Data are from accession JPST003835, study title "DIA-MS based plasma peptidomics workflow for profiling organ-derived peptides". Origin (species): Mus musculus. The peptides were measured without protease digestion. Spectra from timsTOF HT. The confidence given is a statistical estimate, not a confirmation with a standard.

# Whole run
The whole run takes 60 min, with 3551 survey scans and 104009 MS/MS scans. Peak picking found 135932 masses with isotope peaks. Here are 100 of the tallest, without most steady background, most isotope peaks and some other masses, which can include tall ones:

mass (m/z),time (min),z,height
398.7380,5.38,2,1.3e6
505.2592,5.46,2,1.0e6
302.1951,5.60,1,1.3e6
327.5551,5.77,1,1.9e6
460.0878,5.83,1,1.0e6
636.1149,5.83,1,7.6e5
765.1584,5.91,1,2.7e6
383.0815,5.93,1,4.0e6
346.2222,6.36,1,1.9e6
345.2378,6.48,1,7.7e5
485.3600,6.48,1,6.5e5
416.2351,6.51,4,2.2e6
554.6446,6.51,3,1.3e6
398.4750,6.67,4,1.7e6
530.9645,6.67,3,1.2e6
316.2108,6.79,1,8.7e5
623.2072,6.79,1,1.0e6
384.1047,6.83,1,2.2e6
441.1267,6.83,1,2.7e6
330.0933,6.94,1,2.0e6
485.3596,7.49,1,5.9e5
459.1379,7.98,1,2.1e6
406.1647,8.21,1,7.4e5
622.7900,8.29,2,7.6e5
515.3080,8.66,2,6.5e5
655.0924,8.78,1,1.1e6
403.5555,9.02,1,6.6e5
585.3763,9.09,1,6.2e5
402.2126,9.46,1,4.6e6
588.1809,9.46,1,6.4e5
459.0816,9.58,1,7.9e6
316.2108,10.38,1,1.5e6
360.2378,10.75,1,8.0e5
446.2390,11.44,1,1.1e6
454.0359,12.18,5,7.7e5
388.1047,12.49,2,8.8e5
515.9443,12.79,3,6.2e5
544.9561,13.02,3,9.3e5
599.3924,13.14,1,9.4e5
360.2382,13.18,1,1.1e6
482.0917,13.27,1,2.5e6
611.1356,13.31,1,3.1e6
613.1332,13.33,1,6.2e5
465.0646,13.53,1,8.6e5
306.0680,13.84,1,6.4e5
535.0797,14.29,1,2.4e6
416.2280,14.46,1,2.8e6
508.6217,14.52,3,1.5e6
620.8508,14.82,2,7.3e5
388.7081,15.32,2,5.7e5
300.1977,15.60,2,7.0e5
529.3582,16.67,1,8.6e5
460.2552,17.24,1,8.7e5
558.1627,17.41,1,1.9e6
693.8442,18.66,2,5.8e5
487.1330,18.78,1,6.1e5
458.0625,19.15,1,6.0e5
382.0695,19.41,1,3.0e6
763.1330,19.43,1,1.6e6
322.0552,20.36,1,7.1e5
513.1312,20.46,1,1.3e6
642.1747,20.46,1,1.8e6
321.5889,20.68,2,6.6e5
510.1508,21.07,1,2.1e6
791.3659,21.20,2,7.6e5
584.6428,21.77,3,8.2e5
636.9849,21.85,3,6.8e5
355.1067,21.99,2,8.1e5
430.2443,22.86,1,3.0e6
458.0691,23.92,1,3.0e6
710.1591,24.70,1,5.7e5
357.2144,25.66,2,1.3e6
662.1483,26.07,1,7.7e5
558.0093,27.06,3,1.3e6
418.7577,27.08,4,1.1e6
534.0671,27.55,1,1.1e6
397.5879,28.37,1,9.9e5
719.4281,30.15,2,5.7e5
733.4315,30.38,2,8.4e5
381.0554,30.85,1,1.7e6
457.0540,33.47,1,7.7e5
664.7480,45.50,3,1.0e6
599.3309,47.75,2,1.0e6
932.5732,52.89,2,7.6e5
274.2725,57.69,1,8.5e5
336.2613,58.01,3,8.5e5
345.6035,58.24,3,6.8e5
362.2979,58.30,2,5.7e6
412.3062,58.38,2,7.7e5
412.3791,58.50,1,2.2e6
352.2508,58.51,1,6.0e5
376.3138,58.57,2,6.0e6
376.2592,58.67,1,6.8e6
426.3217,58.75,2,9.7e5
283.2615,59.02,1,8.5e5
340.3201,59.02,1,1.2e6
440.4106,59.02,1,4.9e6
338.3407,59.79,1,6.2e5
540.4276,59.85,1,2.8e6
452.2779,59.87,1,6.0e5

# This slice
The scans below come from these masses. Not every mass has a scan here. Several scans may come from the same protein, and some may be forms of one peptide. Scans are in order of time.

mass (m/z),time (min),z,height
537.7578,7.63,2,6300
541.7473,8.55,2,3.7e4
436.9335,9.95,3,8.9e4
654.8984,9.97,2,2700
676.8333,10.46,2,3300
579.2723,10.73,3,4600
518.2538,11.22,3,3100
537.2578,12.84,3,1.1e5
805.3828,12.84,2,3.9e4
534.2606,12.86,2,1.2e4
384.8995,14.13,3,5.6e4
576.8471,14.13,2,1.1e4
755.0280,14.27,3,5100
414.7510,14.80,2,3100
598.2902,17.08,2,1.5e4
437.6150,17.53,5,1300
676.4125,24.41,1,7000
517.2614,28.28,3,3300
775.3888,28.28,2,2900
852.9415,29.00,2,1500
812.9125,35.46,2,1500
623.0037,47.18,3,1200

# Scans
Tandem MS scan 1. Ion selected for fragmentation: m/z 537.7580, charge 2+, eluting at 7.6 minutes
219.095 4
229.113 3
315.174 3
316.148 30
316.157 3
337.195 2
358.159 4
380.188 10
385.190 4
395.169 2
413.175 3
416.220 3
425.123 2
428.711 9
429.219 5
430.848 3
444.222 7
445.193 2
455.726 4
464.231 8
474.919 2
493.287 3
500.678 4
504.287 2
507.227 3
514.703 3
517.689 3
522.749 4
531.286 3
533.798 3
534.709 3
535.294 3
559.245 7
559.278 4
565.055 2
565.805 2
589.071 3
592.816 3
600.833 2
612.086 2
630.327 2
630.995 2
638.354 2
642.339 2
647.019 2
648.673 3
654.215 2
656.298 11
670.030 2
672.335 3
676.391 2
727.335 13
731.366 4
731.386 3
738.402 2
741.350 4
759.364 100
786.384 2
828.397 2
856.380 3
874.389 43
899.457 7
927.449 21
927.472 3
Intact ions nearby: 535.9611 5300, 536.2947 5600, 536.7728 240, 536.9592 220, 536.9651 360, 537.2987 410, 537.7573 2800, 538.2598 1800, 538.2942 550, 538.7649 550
Likeliest peptide: SLDSRAEPAE (0.99)
Peak annotations:
219.10  y2
316.15  b3
380.19  b7++
428.71  b8++
444.22  internal SRAE
445.19  y4
464.23  b9++
531.29  a5
559.28  b5
630.33  b6
672.34  y6
731.37  a7
741.35  b7-H2O
759.36  b7
856.38  y8-H2O
874.39  y8
899.46  a9
927.45  b9

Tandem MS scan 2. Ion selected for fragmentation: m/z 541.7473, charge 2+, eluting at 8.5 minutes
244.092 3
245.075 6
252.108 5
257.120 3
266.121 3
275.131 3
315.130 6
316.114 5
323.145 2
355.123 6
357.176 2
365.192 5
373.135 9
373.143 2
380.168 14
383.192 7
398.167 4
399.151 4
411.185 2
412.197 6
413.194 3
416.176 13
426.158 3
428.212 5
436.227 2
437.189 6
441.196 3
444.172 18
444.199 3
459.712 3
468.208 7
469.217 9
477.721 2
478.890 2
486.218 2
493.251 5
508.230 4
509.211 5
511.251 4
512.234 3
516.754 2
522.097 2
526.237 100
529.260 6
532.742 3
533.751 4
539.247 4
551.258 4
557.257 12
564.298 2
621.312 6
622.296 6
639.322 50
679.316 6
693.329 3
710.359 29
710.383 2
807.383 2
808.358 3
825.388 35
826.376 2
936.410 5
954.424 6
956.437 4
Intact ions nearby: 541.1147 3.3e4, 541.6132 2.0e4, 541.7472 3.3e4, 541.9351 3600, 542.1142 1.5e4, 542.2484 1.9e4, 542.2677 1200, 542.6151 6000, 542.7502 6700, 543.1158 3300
Likeliest peptide: GAEDALGGHQGA (0.99)
Peak annotations:
252.11  internal GGH
275.13  y3
316.11  internal AED
323.15  internal GHQ
355.12  b4-H2O
357.18  internal DALG
365.19  internal LGGH
373.14  b4
380.17  internal GGHQ
412.20  y4
413.19  y9++
416.18  a5
426.16  b5-H2O
444.17  b5
459.71  b10-H2O++
469.22  y5
477.72  y10++
509.21  y6-NH3
526.24  y6
529.26  a6
532.74  prec-H2O++
539.25  b6-H2O
557.26  b6
622.30  y7-NH3
639.32  y7
693.33  y8-NH3
710.36  y8
807.38  y9-H2O
808.36  b9
825.39  y9
936.41  b10
954.42  y10

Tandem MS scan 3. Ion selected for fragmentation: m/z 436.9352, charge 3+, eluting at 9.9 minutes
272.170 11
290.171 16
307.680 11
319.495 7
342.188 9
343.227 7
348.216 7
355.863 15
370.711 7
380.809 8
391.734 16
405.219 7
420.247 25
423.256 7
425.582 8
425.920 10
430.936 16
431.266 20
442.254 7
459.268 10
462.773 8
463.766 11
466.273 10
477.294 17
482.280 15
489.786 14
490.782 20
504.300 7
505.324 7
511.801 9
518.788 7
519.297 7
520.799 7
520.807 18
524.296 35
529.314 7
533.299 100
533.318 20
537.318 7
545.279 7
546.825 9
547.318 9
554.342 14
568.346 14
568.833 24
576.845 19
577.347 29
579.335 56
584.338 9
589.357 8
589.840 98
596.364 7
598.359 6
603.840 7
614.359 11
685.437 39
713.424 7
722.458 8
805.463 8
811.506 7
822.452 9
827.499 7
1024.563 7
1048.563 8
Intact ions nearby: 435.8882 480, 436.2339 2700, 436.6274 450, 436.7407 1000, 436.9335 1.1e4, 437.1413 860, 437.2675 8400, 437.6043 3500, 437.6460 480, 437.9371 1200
Likeliest peptide: LLSRGSVPRAPR (0.95)
Peak annotations:
272.17  y2
290.17  y5-NH3++
307.68  b6++
348.22  y6++
391.73  y7++
420.25  y8++
430.94  prec-H2O+++
431.27  prec-NH3+++
482.28  y4-NH3
489.79  y9-NH3++
533.30  y10-NH3++
579.34  y5-NH3
589.36  y11-H2O++
589.84  y11-NH3++
596.36  y5
598.36  y11++
614.36  b6
685.44  a7
713.42  b7
822.45  y8-NH3

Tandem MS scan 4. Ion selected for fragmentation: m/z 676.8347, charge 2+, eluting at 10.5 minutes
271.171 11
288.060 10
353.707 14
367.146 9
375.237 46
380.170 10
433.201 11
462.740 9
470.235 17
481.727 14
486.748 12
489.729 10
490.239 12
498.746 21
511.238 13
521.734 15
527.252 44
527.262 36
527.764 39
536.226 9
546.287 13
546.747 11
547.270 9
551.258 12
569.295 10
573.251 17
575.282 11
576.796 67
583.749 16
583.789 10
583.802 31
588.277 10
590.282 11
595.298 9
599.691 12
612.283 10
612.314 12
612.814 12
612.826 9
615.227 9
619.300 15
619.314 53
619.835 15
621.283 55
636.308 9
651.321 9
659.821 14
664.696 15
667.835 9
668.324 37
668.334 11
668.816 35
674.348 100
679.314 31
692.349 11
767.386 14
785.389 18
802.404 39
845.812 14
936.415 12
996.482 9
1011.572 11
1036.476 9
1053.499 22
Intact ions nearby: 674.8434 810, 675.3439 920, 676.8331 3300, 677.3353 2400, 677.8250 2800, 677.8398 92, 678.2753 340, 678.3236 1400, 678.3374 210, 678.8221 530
Likeliest peptide: DALGGHQGALERE (0.99)
Peak annotations:
433.20  y3
470.24  y8++
490.24  y9-NH3++
498.75  y9++
527.26  y10++
527.76  y10++ isotope
546.29  y4
551.26  b6
575.28  y11-NH3++
583.80  y11++
619.31  y12++
651.32  a7
667.84  prec-H2O++
668.32  prec-NH3++
668.33  prec-H2O++ isotope
674.35  y6
679.31  b7
785.39  y7-NH3
802.40  y7
996.48  y9
1036.48  y10-NH3
1053.50  y10

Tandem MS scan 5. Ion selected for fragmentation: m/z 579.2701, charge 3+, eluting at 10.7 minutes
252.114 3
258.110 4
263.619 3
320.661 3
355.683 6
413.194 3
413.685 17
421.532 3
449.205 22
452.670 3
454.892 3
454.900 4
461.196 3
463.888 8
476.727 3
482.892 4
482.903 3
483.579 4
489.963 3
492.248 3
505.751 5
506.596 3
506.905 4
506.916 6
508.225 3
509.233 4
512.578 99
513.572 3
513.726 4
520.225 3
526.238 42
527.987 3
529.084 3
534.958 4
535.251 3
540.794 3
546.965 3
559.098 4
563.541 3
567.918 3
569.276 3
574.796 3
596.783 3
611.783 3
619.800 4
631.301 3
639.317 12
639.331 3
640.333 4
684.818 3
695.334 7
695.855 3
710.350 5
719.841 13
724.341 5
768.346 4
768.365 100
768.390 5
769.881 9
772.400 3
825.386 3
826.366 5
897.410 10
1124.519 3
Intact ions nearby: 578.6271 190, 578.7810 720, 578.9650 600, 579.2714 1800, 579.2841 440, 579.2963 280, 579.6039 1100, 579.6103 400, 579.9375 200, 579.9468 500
Relative to scan 2, this peptide measures about 653.31 Da heavier. Shared peaks include that scan's y6, y7, y8, y9 and y9++.
Likeliest peptide: AEPAERGAEDALGGHQGA (0.90)
Peak annotations:
258.11  y3-NH3
263.62  y6++
355.68  y8++
413.19  y9++
512.58  y16+++
513.73  b10++
526.24  y6
596.78  b12-H2O++
619.80  y13++
639.32  y7
710.35  y8
719.84  y15++
768.37  y16++
825.39  y9

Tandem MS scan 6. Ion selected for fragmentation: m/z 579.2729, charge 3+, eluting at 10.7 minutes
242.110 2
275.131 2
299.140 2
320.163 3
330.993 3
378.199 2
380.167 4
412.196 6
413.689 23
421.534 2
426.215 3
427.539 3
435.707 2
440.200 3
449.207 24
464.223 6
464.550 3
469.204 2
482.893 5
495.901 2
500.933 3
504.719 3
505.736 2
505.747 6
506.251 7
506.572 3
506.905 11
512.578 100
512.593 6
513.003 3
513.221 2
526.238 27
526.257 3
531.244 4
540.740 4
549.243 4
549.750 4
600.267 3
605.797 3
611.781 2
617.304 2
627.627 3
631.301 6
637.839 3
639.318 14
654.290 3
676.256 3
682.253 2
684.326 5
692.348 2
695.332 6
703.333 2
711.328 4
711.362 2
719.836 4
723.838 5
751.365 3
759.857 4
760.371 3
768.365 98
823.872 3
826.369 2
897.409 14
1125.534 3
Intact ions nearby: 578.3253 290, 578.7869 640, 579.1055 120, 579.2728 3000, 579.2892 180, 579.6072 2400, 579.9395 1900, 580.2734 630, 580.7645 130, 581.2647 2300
The same precursor as scan 5 and at about the same time. Recurring here: that scan's y6, y7, y15++, y16++ and y16+++.
Likeliest peptide: AEPAERGAEDALGGHQGA (0.80) or AEPAERGADEALGGHQGA (0.05)
The peaks leave doubt about the order of one residue pair.
Peak annotations under the best match:
275.13  y3
320.16  y7++
380.17  internal GGHQ
412.20  y4
469.20  y10-NH3++
504.72  b10-H2O++
512.58  y16+++
526.24  y6
540.74  b11-NH3++
549.24  b11++
549.75  b11++ isotope
605.80  b12++
639.32  y7
654.29  b14-NH3++
684.33  y14++
711.33  y15-NH3++
719.84  y15++
759.86  y16-NH3++
768.37  y16++
823.87  b17++

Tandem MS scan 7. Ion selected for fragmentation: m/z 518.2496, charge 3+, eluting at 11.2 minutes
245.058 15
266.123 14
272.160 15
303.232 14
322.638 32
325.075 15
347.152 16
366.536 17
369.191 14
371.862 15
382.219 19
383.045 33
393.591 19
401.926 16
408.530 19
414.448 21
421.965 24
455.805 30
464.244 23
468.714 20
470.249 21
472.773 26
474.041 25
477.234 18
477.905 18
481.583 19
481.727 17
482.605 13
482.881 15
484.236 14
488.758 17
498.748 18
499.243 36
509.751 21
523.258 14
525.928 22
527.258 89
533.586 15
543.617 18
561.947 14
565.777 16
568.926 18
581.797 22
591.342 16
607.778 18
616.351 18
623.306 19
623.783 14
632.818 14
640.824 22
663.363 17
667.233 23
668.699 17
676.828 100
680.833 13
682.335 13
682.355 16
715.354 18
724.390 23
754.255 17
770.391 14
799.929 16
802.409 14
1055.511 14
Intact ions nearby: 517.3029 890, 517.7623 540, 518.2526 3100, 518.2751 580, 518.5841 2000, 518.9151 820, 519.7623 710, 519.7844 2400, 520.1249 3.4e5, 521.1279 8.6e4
Relative to scan 4, the neutral mass is about 200.07 Da heavier. Recurring here: that scan's y7, y9++ and y10++.
Likeliest peptide: AEDALGGHQGALERE (0.75)
Peak annotations:
468.71  b10++
498.75  y9++
527.26  y10++
676.83  y13++
802.41  y7

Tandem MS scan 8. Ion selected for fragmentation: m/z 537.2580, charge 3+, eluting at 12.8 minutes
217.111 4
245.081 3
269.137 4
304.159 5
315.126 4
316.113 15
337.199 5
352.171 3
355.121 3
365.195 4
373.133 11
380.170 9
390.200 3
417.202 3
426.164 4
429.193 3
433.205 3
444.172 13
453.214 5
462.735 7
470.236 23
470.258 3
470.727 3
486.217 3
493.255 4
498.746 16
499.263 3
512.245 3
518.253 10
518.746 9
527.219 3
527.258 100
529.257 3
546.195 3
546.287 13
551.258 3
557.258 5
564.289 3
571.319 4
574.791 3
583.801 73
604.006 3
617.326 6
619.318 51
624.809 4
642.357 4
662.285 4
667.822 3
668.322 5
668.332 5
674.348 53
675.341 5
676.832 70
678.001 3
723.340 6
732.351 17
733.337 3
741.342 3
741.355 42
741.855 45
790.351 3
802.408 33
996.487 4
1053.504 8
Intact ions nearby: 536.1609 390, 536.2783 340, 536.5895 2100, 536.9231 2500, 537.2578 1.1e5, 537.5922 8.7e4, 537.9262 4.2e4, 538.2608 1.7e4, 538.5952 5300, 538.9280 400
Relative to scan 4, the neutral mass is about 257.10 Da heavier. Shared peaks include scan 4's y7, y8++, y9, y9++, y10, y10++, y11++ and y12++.
Likeliest peptide: GAEDALGGHQGALERE (0.99)
Peak annotations:
304.16  y2
316.11  internal AED
355.12  b4-H2O
365.20  internal LGGH
373.13  b4
380.17  internal GGHQ
426.16  b5-H2O
433.21  y3
444.17  b5
470.24  y8++
498.75  y9++
518.25  y10-H2O++
518.75  y10-NH3++
527.26  y10++
529.26  y4-NH3
546.29  y4
557.26  b6
574.79  y11-H2O++
583.80  y11++
617.33  y5
619.32  y12++
667.82  y13-H2O++
668.32  y13-NH3++
674.35  y6
676.83  y13++
723.34  b15-NH3++
732.35  y14-H2O++
741.36  y14++
741.86  y14++ isotope
790.35  b9-H2O
802.41  y7
996.49  y9
1053.50  y10

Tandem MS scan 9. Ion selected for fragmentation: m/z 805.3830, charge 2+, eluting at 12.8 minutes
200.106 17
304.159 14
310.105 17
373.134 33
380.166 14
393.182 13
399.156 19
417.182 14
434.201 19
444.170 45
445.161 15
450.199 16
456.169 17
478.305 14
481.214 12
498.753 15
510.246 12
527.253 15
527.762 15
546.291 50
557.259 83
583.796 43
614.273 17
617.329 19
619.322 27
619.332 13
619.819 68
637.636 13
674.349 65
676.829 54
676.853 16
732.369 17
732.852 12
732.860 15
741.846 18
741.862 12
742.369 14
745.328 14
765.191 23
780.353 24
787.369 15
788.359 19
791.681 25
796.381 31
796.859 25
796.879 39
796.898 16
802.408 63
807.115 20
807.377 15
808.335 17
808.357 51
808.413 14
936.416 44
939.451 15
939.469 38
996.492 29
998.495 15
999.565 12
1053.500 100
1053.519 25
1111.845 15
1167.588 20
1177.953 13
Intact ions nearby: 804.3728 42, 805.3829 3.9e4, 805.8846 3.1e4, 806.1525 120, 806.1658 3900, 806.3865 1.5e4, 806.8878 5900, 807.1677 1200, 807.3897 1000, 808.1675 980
Same neutral mass as scan 8, at another charge and at about the same time. Recurring here: that scan's y7, y9, y9++, y10, y10++, y11++, y12++ and y13++.
Likeliest peptide: GAEDALGGHQGALERE (0.99)
Peak annotations:
304.16  y2
373.13  b4
380.17  internal GGHQ
444.17  b5
498.75  y9++
527.25  y10++
546.29  y4
557.26  b6
583.80  y11++
614.27  b7
617.33  y5
619.32  y12++
674.35  y6
676.83  y13++
732.85  y14-NH3++
796.38  prec-H2O++
796.86  prec-NH3++
796.88  prec-H2O++ isotope
802.41  y7
808.36  b9
936.42  b10
939.47  y8
996.49  y9
1053.50  y10

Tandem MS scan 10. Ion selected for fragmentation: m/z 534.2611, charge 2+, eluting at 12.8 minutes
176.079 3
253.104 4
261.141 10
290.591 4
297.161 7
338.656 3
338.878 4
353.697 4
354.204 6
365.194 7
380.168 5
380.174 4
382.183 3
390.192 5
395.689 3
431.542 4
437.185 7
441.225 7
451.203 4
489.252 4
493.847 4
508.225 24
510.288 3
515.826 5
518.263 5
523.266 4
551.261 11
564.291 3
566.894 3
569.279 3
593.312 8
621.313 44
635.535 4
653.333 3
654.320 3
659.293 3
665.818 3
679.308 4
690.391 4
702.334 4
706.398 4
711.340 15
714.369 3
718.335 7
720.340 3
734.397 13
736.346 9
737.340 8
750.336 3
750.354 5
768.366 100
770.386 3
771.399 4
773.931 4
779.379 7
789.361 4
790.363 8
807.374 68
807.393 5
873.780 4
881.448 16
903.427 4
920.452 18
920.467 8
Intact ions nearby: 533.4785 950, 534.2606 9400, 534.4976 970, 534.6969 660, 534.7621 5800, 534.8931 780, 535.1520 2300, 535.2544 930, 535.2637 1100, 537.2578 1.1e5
Relative to scan 4, this peptide measures about 285.15 Da lighter. Recurring here: that scan's b6 and b7. Moved by the same mass, divided by the ion's charge: scan 4's y4 to 261.14 (y2 here), y9 to 711.34 (y7 here), y10 to 768.37 (y8 here), y11++ to 441.23 (y9++ here).
Likeliest peptide: DALGGHQGALE (0.99)
Peak annotations:
261.14  y2
365.19  internal LGGH
380.17  internal GGHQ
441.23  y9++
551.26  b6
654.32  y6
679.31  b7
711.34  y7
718.34  b8-H2O
736.35  b8
750.35  y8-H2O
768.37  y8
779.38  a9
789.36  b9-H2O
790.36  b9-NH3
807.37  b9
881.45  y9
903.43  b10-NH3
920.45  b10

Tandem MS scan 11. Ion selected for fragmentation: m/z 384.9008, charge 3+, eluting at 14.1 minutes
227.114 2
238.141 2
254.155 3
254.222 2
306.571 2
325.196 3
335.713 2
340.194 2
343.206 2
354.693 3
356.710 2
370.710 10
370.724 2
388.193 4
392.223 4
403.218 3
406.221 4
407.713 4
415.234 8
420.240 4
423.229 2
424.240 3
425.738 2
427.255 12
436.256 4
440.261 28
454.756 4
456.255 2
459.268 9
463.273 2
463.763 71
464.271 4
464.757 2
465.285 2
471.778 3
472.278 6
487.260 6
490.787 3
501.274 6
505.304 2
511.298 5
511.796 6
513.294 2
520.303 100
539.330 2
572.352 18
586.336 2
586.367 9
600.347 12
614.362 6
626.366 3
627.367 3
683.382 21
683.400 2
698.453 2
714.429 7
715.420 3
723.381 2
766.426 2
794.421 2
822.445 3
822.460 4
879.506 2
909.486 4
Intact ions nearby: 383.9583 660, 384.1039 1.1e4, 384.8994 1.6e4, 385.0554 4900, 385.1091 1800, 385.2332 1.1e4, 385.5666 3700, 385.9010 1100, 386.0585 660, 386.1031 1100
Relative to scan 3, this peptide measures about 156.10 Da lighter. The peaks in common include scan 3's b6. Moved by the same mass, divided by the ion's charge: that scan's y5 to 440.26 (y4 here), y11++ to 520.30 (y10++ here).
Likeliest peptide: LLSRGSVPRAP (0.99)
Peak annotations:
325.20  y3-H2O
343.21  y3
388.19  internal SRGS
420.24  y8++
423.23  y4-NH3
440.26  y4
454.76  y9-H2O++
463.76  y9++
511.30  y10-H2O++
511.80  y10-NH3++
520.30  y10++
539.33  y5
586.37  a6
614.36  b6
626.37  y6
683.38  y7
822.46  y8-NH3
909.49  y9-NH3

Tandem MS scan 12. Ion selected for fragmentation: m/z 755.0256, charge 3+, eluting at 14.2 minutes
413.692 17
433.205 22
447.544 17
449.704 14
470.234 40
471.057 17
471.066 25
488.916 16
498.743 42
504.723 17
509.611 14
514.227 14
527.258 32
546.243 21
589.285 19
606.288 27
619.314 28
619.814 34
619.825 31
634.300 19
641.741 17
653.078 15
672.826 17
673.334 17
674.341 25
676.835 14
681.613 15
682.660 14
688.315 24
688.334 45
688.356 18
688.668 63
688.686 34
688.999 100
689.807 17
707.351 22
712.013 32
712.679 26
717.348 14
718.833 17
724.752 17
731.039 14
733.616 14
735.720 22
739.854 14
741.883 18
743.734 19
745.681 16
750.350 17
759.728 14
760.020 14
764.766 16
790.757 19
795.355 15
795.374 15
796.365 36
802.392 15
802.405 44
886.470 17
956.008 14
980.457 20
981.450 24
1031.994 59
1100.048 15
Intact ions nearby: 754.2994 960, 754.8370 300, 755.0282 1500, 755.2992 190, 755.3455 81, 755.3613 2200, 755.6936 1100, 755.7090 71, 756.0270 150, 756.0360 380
Against scan 5, the neutral mass is about 527.27 Da heavier. Moved by the same mass, divided by the ion's charge: scan 5's y6++ to 527.26 (y10++ here), y8++ to 619.31 (y12++ here), y9++ to 676.84 (y13++ here), y16++ to 1031.99 (y20++ here), y16+++ to 688.33 (y20+++ here).
Likeliest peptide: AEPAERGAEDALGGHQGALERE (0.90)
Peak annotations:
433.21  y3
470.23  y8++
498.74  y9++
504.72  b10-H2O++
527.26  y10++
619.31  y12++
619.81  y12++ isotope
634.30  b13++
674.34  y6
676.84  y13++
688.33  y20+++
688.67  y20+++ isotope
689.00  y20+++ 2nd isotope
795.37  b16++
796.37  y16-H2O++
802.41  y7
980.46  b20++
1031.99  y20++

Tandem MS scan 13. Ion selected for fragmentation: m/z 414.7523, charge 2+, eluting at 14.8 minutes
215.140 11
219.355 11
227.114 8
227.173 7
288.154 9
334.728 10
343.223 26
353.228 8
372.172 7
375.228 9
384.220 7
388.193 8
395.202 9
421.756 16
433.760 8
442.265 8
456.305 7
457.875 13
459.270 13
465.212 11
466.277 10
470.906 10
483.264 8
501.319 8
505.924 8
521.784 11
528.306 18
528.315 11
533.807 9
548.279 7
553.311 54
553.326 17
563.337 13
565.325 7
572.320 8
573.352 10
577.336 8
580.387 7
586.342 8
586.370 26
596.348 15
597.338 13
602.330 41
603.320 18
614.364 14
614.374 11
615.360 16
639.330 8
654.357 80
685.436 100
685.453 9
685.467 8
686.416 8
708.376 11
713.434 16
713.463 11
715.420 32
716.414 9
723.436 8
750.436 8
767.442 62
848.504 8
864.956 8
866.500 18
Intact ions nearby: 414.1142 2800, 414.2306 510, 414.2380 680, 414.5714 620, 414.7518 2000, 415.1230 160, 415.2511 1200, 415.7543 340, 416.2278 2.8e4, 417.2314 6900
Likeliest peptide: LLSRGSVP (0.80)
Peak annotations:
215.14  y2
227.17  b2
586.37  a6
596.35  b6-H2O
597.34  b6-NH3
602.33  y6
614.36  b6
685.44  a7
713.43  b7
715.42  y7

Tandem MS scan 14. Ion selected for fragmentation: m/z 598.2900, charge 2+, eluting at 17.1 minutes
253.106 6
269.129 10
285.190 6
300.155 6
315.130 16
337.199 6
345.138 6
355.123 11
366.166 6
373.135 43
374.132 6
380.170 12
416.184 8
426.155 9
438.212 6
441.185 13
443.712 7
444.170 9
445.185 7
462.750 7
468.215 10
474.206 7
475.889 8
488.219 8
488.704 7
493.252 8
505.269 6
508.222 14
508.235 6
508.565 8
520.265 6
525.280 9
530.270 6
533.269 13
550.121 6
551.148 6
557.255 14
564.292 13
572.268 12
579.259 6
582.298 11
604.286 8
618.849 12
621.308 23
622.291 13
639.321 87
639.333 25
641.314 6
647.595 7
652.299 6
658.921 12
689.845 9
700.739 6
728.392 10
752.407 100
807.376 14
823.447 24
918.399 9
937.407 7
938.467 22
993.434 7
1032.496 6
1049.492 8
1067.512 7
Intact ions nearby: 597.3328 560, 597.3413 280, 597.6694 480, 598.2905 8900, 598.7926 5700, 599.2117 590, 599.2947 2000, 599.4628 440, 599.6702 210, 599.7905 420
Against scan 2, the neutral mass is about 113.09 Da heavier. Recurring here: that scan's b4, b5 and b6. Shifted by that mass: scan 2's y4 to 525.28 (y5 here), y5 to 582.30 (y6 here), y6 to 639.32 (y7 here), y7 to 752.41 (y8 here), y8 to 823.45 (y9 here).
Likeliest peptide: GAEDALGGHQGAL (0.99)
Peak annotations:
300.16  internal DAL
345.14  a4
355.12  b4-H2O
373.14  b4
380.17  internal GGHQ
444.17  b5
488.22  b11-H2O++
488.70  b11-NH3++
525.28  y5
557.26  b6
582.30  y6
622.29  y7-NH3
639.32  y7
752.41  y8
823.45  y9
918.40  b10-H2O
938.47  y10
993.43  b11
1049.49  y11-H2O
1067.51  y11

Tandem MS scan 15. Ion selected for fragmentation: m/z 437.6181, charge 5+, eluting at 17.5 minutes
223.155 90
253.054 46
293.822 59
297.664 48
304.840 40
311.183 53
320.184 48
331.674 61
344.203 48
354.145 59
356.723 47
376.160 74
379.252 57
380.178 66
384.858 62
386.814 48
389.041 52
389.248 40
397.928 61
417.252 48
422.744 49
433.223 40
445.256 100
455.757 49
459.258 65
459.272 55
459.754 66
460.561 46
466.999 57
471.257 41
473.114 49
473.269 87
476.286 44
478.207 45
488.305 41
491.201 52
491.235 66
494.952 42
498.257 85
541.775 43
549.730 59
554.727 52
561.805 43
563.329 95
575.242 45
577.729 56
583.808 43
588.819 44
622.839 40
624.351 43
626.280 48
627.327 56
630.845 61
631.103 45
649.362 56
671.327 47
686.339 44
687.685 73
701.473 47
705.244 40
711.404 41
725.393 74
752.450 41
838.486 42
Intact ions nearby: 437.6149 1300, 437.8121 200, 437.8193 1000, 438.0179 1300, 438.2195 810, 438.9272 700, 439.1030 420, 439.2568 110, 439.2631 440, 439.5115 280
Likeliest peptide: no peptide assigned

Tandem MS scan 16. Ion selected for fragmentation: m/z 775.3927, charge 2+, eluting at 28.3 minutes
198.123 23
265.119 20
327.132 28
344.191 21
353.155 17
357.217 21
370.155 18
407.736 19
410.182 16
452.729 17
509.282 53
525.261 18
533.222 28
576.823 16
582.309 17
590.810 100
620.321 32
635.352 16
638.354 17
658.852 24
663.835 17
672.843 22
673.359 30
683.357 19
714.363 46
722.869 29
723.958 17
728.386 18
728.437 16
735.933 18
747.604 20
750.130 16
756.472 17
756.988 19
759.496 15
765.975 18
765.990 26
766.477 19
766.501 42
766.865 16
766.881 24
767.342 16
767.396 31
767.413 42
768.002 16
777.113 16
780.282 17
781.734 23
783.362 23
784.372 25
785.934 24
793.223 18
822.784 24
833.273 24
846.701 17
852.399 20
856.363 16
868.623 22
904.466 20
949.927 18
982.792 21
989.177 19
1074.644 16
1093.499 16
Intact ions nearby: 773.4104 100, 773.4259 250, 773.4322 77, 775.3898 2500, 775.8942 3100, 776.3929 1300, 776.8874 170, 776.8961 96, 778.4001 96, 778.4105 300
Likeliest peptide: NKTLYFHIYYTS (0.99)
Peak annotations:
344.19  b3
370.16  y3
452.73  b7++
509.28  b8++
533.22  y4
582.31  b9-NH3++
590.81  b9++
663.84  b10-NH3++
714.36  b11-NH3++
722.87  b11++
766.88  prec-NH3++
767.41  b6
783.36  y6
904.47  b7
1093.50  y8

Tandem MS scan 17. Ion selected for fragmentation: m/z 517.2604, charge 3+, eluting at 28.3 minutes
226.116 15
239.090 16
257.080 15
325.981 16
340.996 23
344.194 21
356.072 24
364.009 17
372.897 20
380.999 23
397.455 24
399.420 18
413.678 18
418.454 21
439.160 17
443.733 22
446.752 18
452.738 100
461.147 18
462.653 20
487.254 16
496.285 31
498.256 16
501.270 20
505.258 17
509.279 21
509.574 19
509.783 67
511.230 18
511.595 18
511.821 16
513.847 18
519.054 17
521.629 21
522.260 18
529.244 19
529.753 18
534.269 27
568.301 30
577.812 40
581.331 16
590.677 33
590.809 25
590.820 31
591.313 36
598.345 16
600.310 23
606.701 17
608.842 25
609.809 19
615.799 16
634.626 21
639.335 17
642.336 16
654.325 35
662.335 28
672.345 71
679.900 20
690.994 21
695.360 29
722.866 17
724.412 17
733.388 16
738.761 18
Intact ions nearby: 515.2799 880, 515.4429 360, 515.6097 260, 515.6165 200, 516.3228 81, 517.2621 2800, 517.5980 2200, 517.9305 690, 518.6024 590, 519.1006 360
The same neutral mass as scan 16, in a different charge state and at about the same time. Shared peaks include that scan's b3, b7++, b8++, b9++ and b11++.
Likeliest peptide: NKTLYFHIYYTS (0.99)
Peak annotations:
226.12  b2-NH3
344.19  b3
443.73  b7-H2O++
452.74  b7++
509.28  b8++
590.81  b9++
591.31  b9++ isotope
654.33  y10++
672.35  b10++
722.87  b11++

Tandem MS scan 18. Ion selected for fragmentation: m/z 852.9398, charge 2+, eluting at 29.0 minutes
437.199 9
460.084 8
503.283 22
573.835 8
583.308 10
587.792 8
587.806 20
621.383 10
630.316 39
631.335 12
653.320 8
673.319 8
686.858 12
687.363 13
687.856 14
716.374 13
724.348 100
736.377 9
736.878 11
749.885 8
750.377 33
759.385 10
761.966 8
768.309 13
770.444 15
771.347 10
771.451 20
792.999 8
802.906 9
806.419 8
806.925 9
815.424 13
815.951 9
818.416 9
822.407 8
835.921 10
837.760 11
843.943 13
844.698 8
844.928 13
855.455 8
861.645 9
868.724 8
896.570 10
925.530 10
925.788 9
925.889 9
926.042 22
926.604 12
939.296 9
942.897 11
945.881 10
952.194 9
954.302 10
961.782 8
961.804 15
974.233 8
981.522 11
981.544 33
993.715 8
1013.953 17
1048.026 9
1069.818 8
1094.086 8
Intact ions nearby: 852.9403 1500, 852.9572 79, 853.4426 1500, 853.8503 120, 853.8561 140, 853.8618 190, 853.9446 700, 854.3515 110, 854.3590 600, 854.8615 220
Likeliest peptide: RGGGGPGGGAPGGPGLGLGSLG (0.90)
Peak annotations:
503.28  y6
630.32  b17++
653.32  b9
686.86  b18++
687.36  b18++ isotope
724.35  b10
749.89  b20-H2O++
750.38  b20-NH3++
770.44  y9
806.42  b21-H2O++
806.93  b21-NH3++
815.42  b21++
843.94  prec-H2O++
981.54  y12

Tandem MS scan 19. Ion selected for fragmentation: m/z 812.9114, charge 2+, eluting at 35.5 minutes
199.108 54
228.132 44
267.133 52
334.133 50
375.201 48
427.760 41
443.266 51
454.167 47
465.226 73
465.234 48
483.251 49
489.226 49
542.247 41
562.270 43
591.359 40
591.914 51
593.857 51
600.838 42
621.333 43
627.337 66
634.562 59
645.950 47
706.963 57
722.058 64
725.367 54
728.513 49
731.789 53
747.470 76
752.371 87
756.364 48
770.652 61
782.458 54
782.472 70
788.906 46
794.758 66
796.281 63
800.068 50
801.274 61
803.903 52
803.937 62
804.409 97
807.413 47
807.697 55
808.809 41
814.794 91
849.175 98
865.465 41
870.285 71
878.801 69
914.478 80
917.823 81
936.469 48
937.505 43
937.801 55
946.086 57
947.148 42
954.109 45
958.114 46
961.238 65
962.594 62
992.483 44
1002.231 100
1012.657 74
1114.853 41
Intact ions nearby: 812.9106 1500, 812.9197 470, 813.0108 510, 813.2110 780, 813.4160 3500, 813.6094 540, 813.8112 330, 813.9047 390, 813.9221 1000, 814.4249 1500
Likeliest peptide: QVFGEQALMRPTTF (0.90)
Peak annotations:
228.13  b2
267.13  y2
375.20  b3
465.23  y4
621.33  y5
752.37  y6
803.90  prec-H2O++
804.41  prec-H2O++ isotope
865.47  y7

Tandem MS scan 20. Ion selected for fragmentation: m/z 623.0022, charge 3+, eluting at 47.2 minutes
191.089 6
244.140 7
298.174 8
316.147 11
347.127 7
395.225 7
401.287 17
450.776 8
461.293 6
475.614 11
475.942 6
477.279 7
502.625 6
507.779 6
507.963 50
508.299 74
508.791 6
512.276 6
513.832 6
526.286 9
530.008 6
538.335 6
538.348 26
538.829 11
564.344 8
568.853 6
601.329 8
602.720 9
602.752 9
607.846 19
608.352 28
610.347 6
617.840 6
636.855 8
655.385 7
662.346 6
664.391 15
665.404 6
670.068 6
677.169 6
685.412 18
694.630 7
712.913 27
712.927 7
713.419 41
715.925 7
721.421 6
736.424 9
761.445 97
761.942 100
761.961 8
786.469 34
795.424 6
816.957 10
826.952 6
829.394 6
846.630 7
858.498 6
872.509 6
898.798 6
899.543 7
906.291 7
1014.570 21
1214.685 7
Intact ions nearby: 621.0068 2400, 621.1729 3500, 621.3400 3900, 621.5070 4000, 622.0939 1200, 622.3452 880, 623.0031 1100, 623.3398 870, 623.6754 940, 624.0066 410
Likeliest peptide: SEEPPISLDLTFHLLR (0.99)
Peak annotations:
298.17  internal PIS
316.15  internal SLD
395.23  internal PPIS
401.29  y3
507.96  y13+++
508.30  y13+++ isotope
526.29  internal PISLD
538.35  y4
607.85  y10++
655.39  y11-H2O++
664.39  y11++
685.41  y5
712.91  y12++
713.42  y12++ isotope
761.45  y13++
761.94  y13++ isotope
786.47  y6
816.96  y14-H2O++
899.54  y7
1014.57  y8
1214.69  y10

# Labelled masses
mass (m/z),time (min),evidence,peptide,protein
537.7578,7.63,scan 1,SLDSRAEPAE,Crh
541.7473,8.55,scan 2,GAEDALGGHQGA,Crh
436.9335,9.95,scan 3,LLSRGSVPRAPR,Crh
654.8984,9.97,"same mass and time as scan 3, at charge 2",LLSRGSVPRAPR,Crh
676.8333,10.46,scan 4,DALGGHQGALERE,Crh
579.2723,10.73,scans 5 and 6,AEPAERGAEDALGGHQGA,Crh
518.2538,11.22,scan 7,AEDALGGHQGALERE (uncertain),"Crh, if the peptide is right"
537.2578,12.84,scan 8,GAEDALGGHQGALERE,Crh
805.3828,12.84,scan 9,GAEDALGGHQGALERE,Crh
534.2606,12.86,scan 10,DALGGHQGALE,Crh
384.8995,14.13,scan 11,LLSRGSVPRAP,Crh
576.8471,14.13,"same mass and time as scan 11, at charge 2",LLSRGSVPRAP,Crh
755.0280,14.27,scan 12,AEPAERGAEDALGGHQGALERE,Crh
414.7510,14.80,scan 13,LLSRGSVP (uncertain),"Crh, if the peptide is right"
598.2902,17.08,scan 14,GAEDALGGHQGAL,Crh
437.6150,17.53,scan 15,no label,-
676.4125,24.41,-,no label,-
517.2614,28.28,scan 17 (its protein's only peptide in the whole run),NKTLYFHIYYTS,Tmed8 (rests on one peptide)
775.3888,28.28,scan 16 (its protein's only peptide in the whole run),NKTLYFHIYYTS,Tmed8 (rests on one peptide)
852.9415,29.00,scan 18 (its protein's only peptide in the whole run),RGGGGPGGGAPGGPGLGLGSLG,Nlgn2 (rests on one peptide)
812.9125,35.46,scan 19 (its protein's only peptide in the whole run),QVFGEQALMRPTTF,Rmc1 (rests on one peptide)
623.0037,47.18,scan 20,SEEPPISLDLTFHLLR,Crh

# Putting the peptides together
- Scans 1, 2, 3, 4, 5, 8, 9, 10, 11, 12, 14 and 20: 11 peptides of Corticoliberin (Crh, Q8CIT0). These scans cover residues 25-36, 116-142 and 145-160 of its 187 residues. Scans 6, 7 and 13 may belong here too.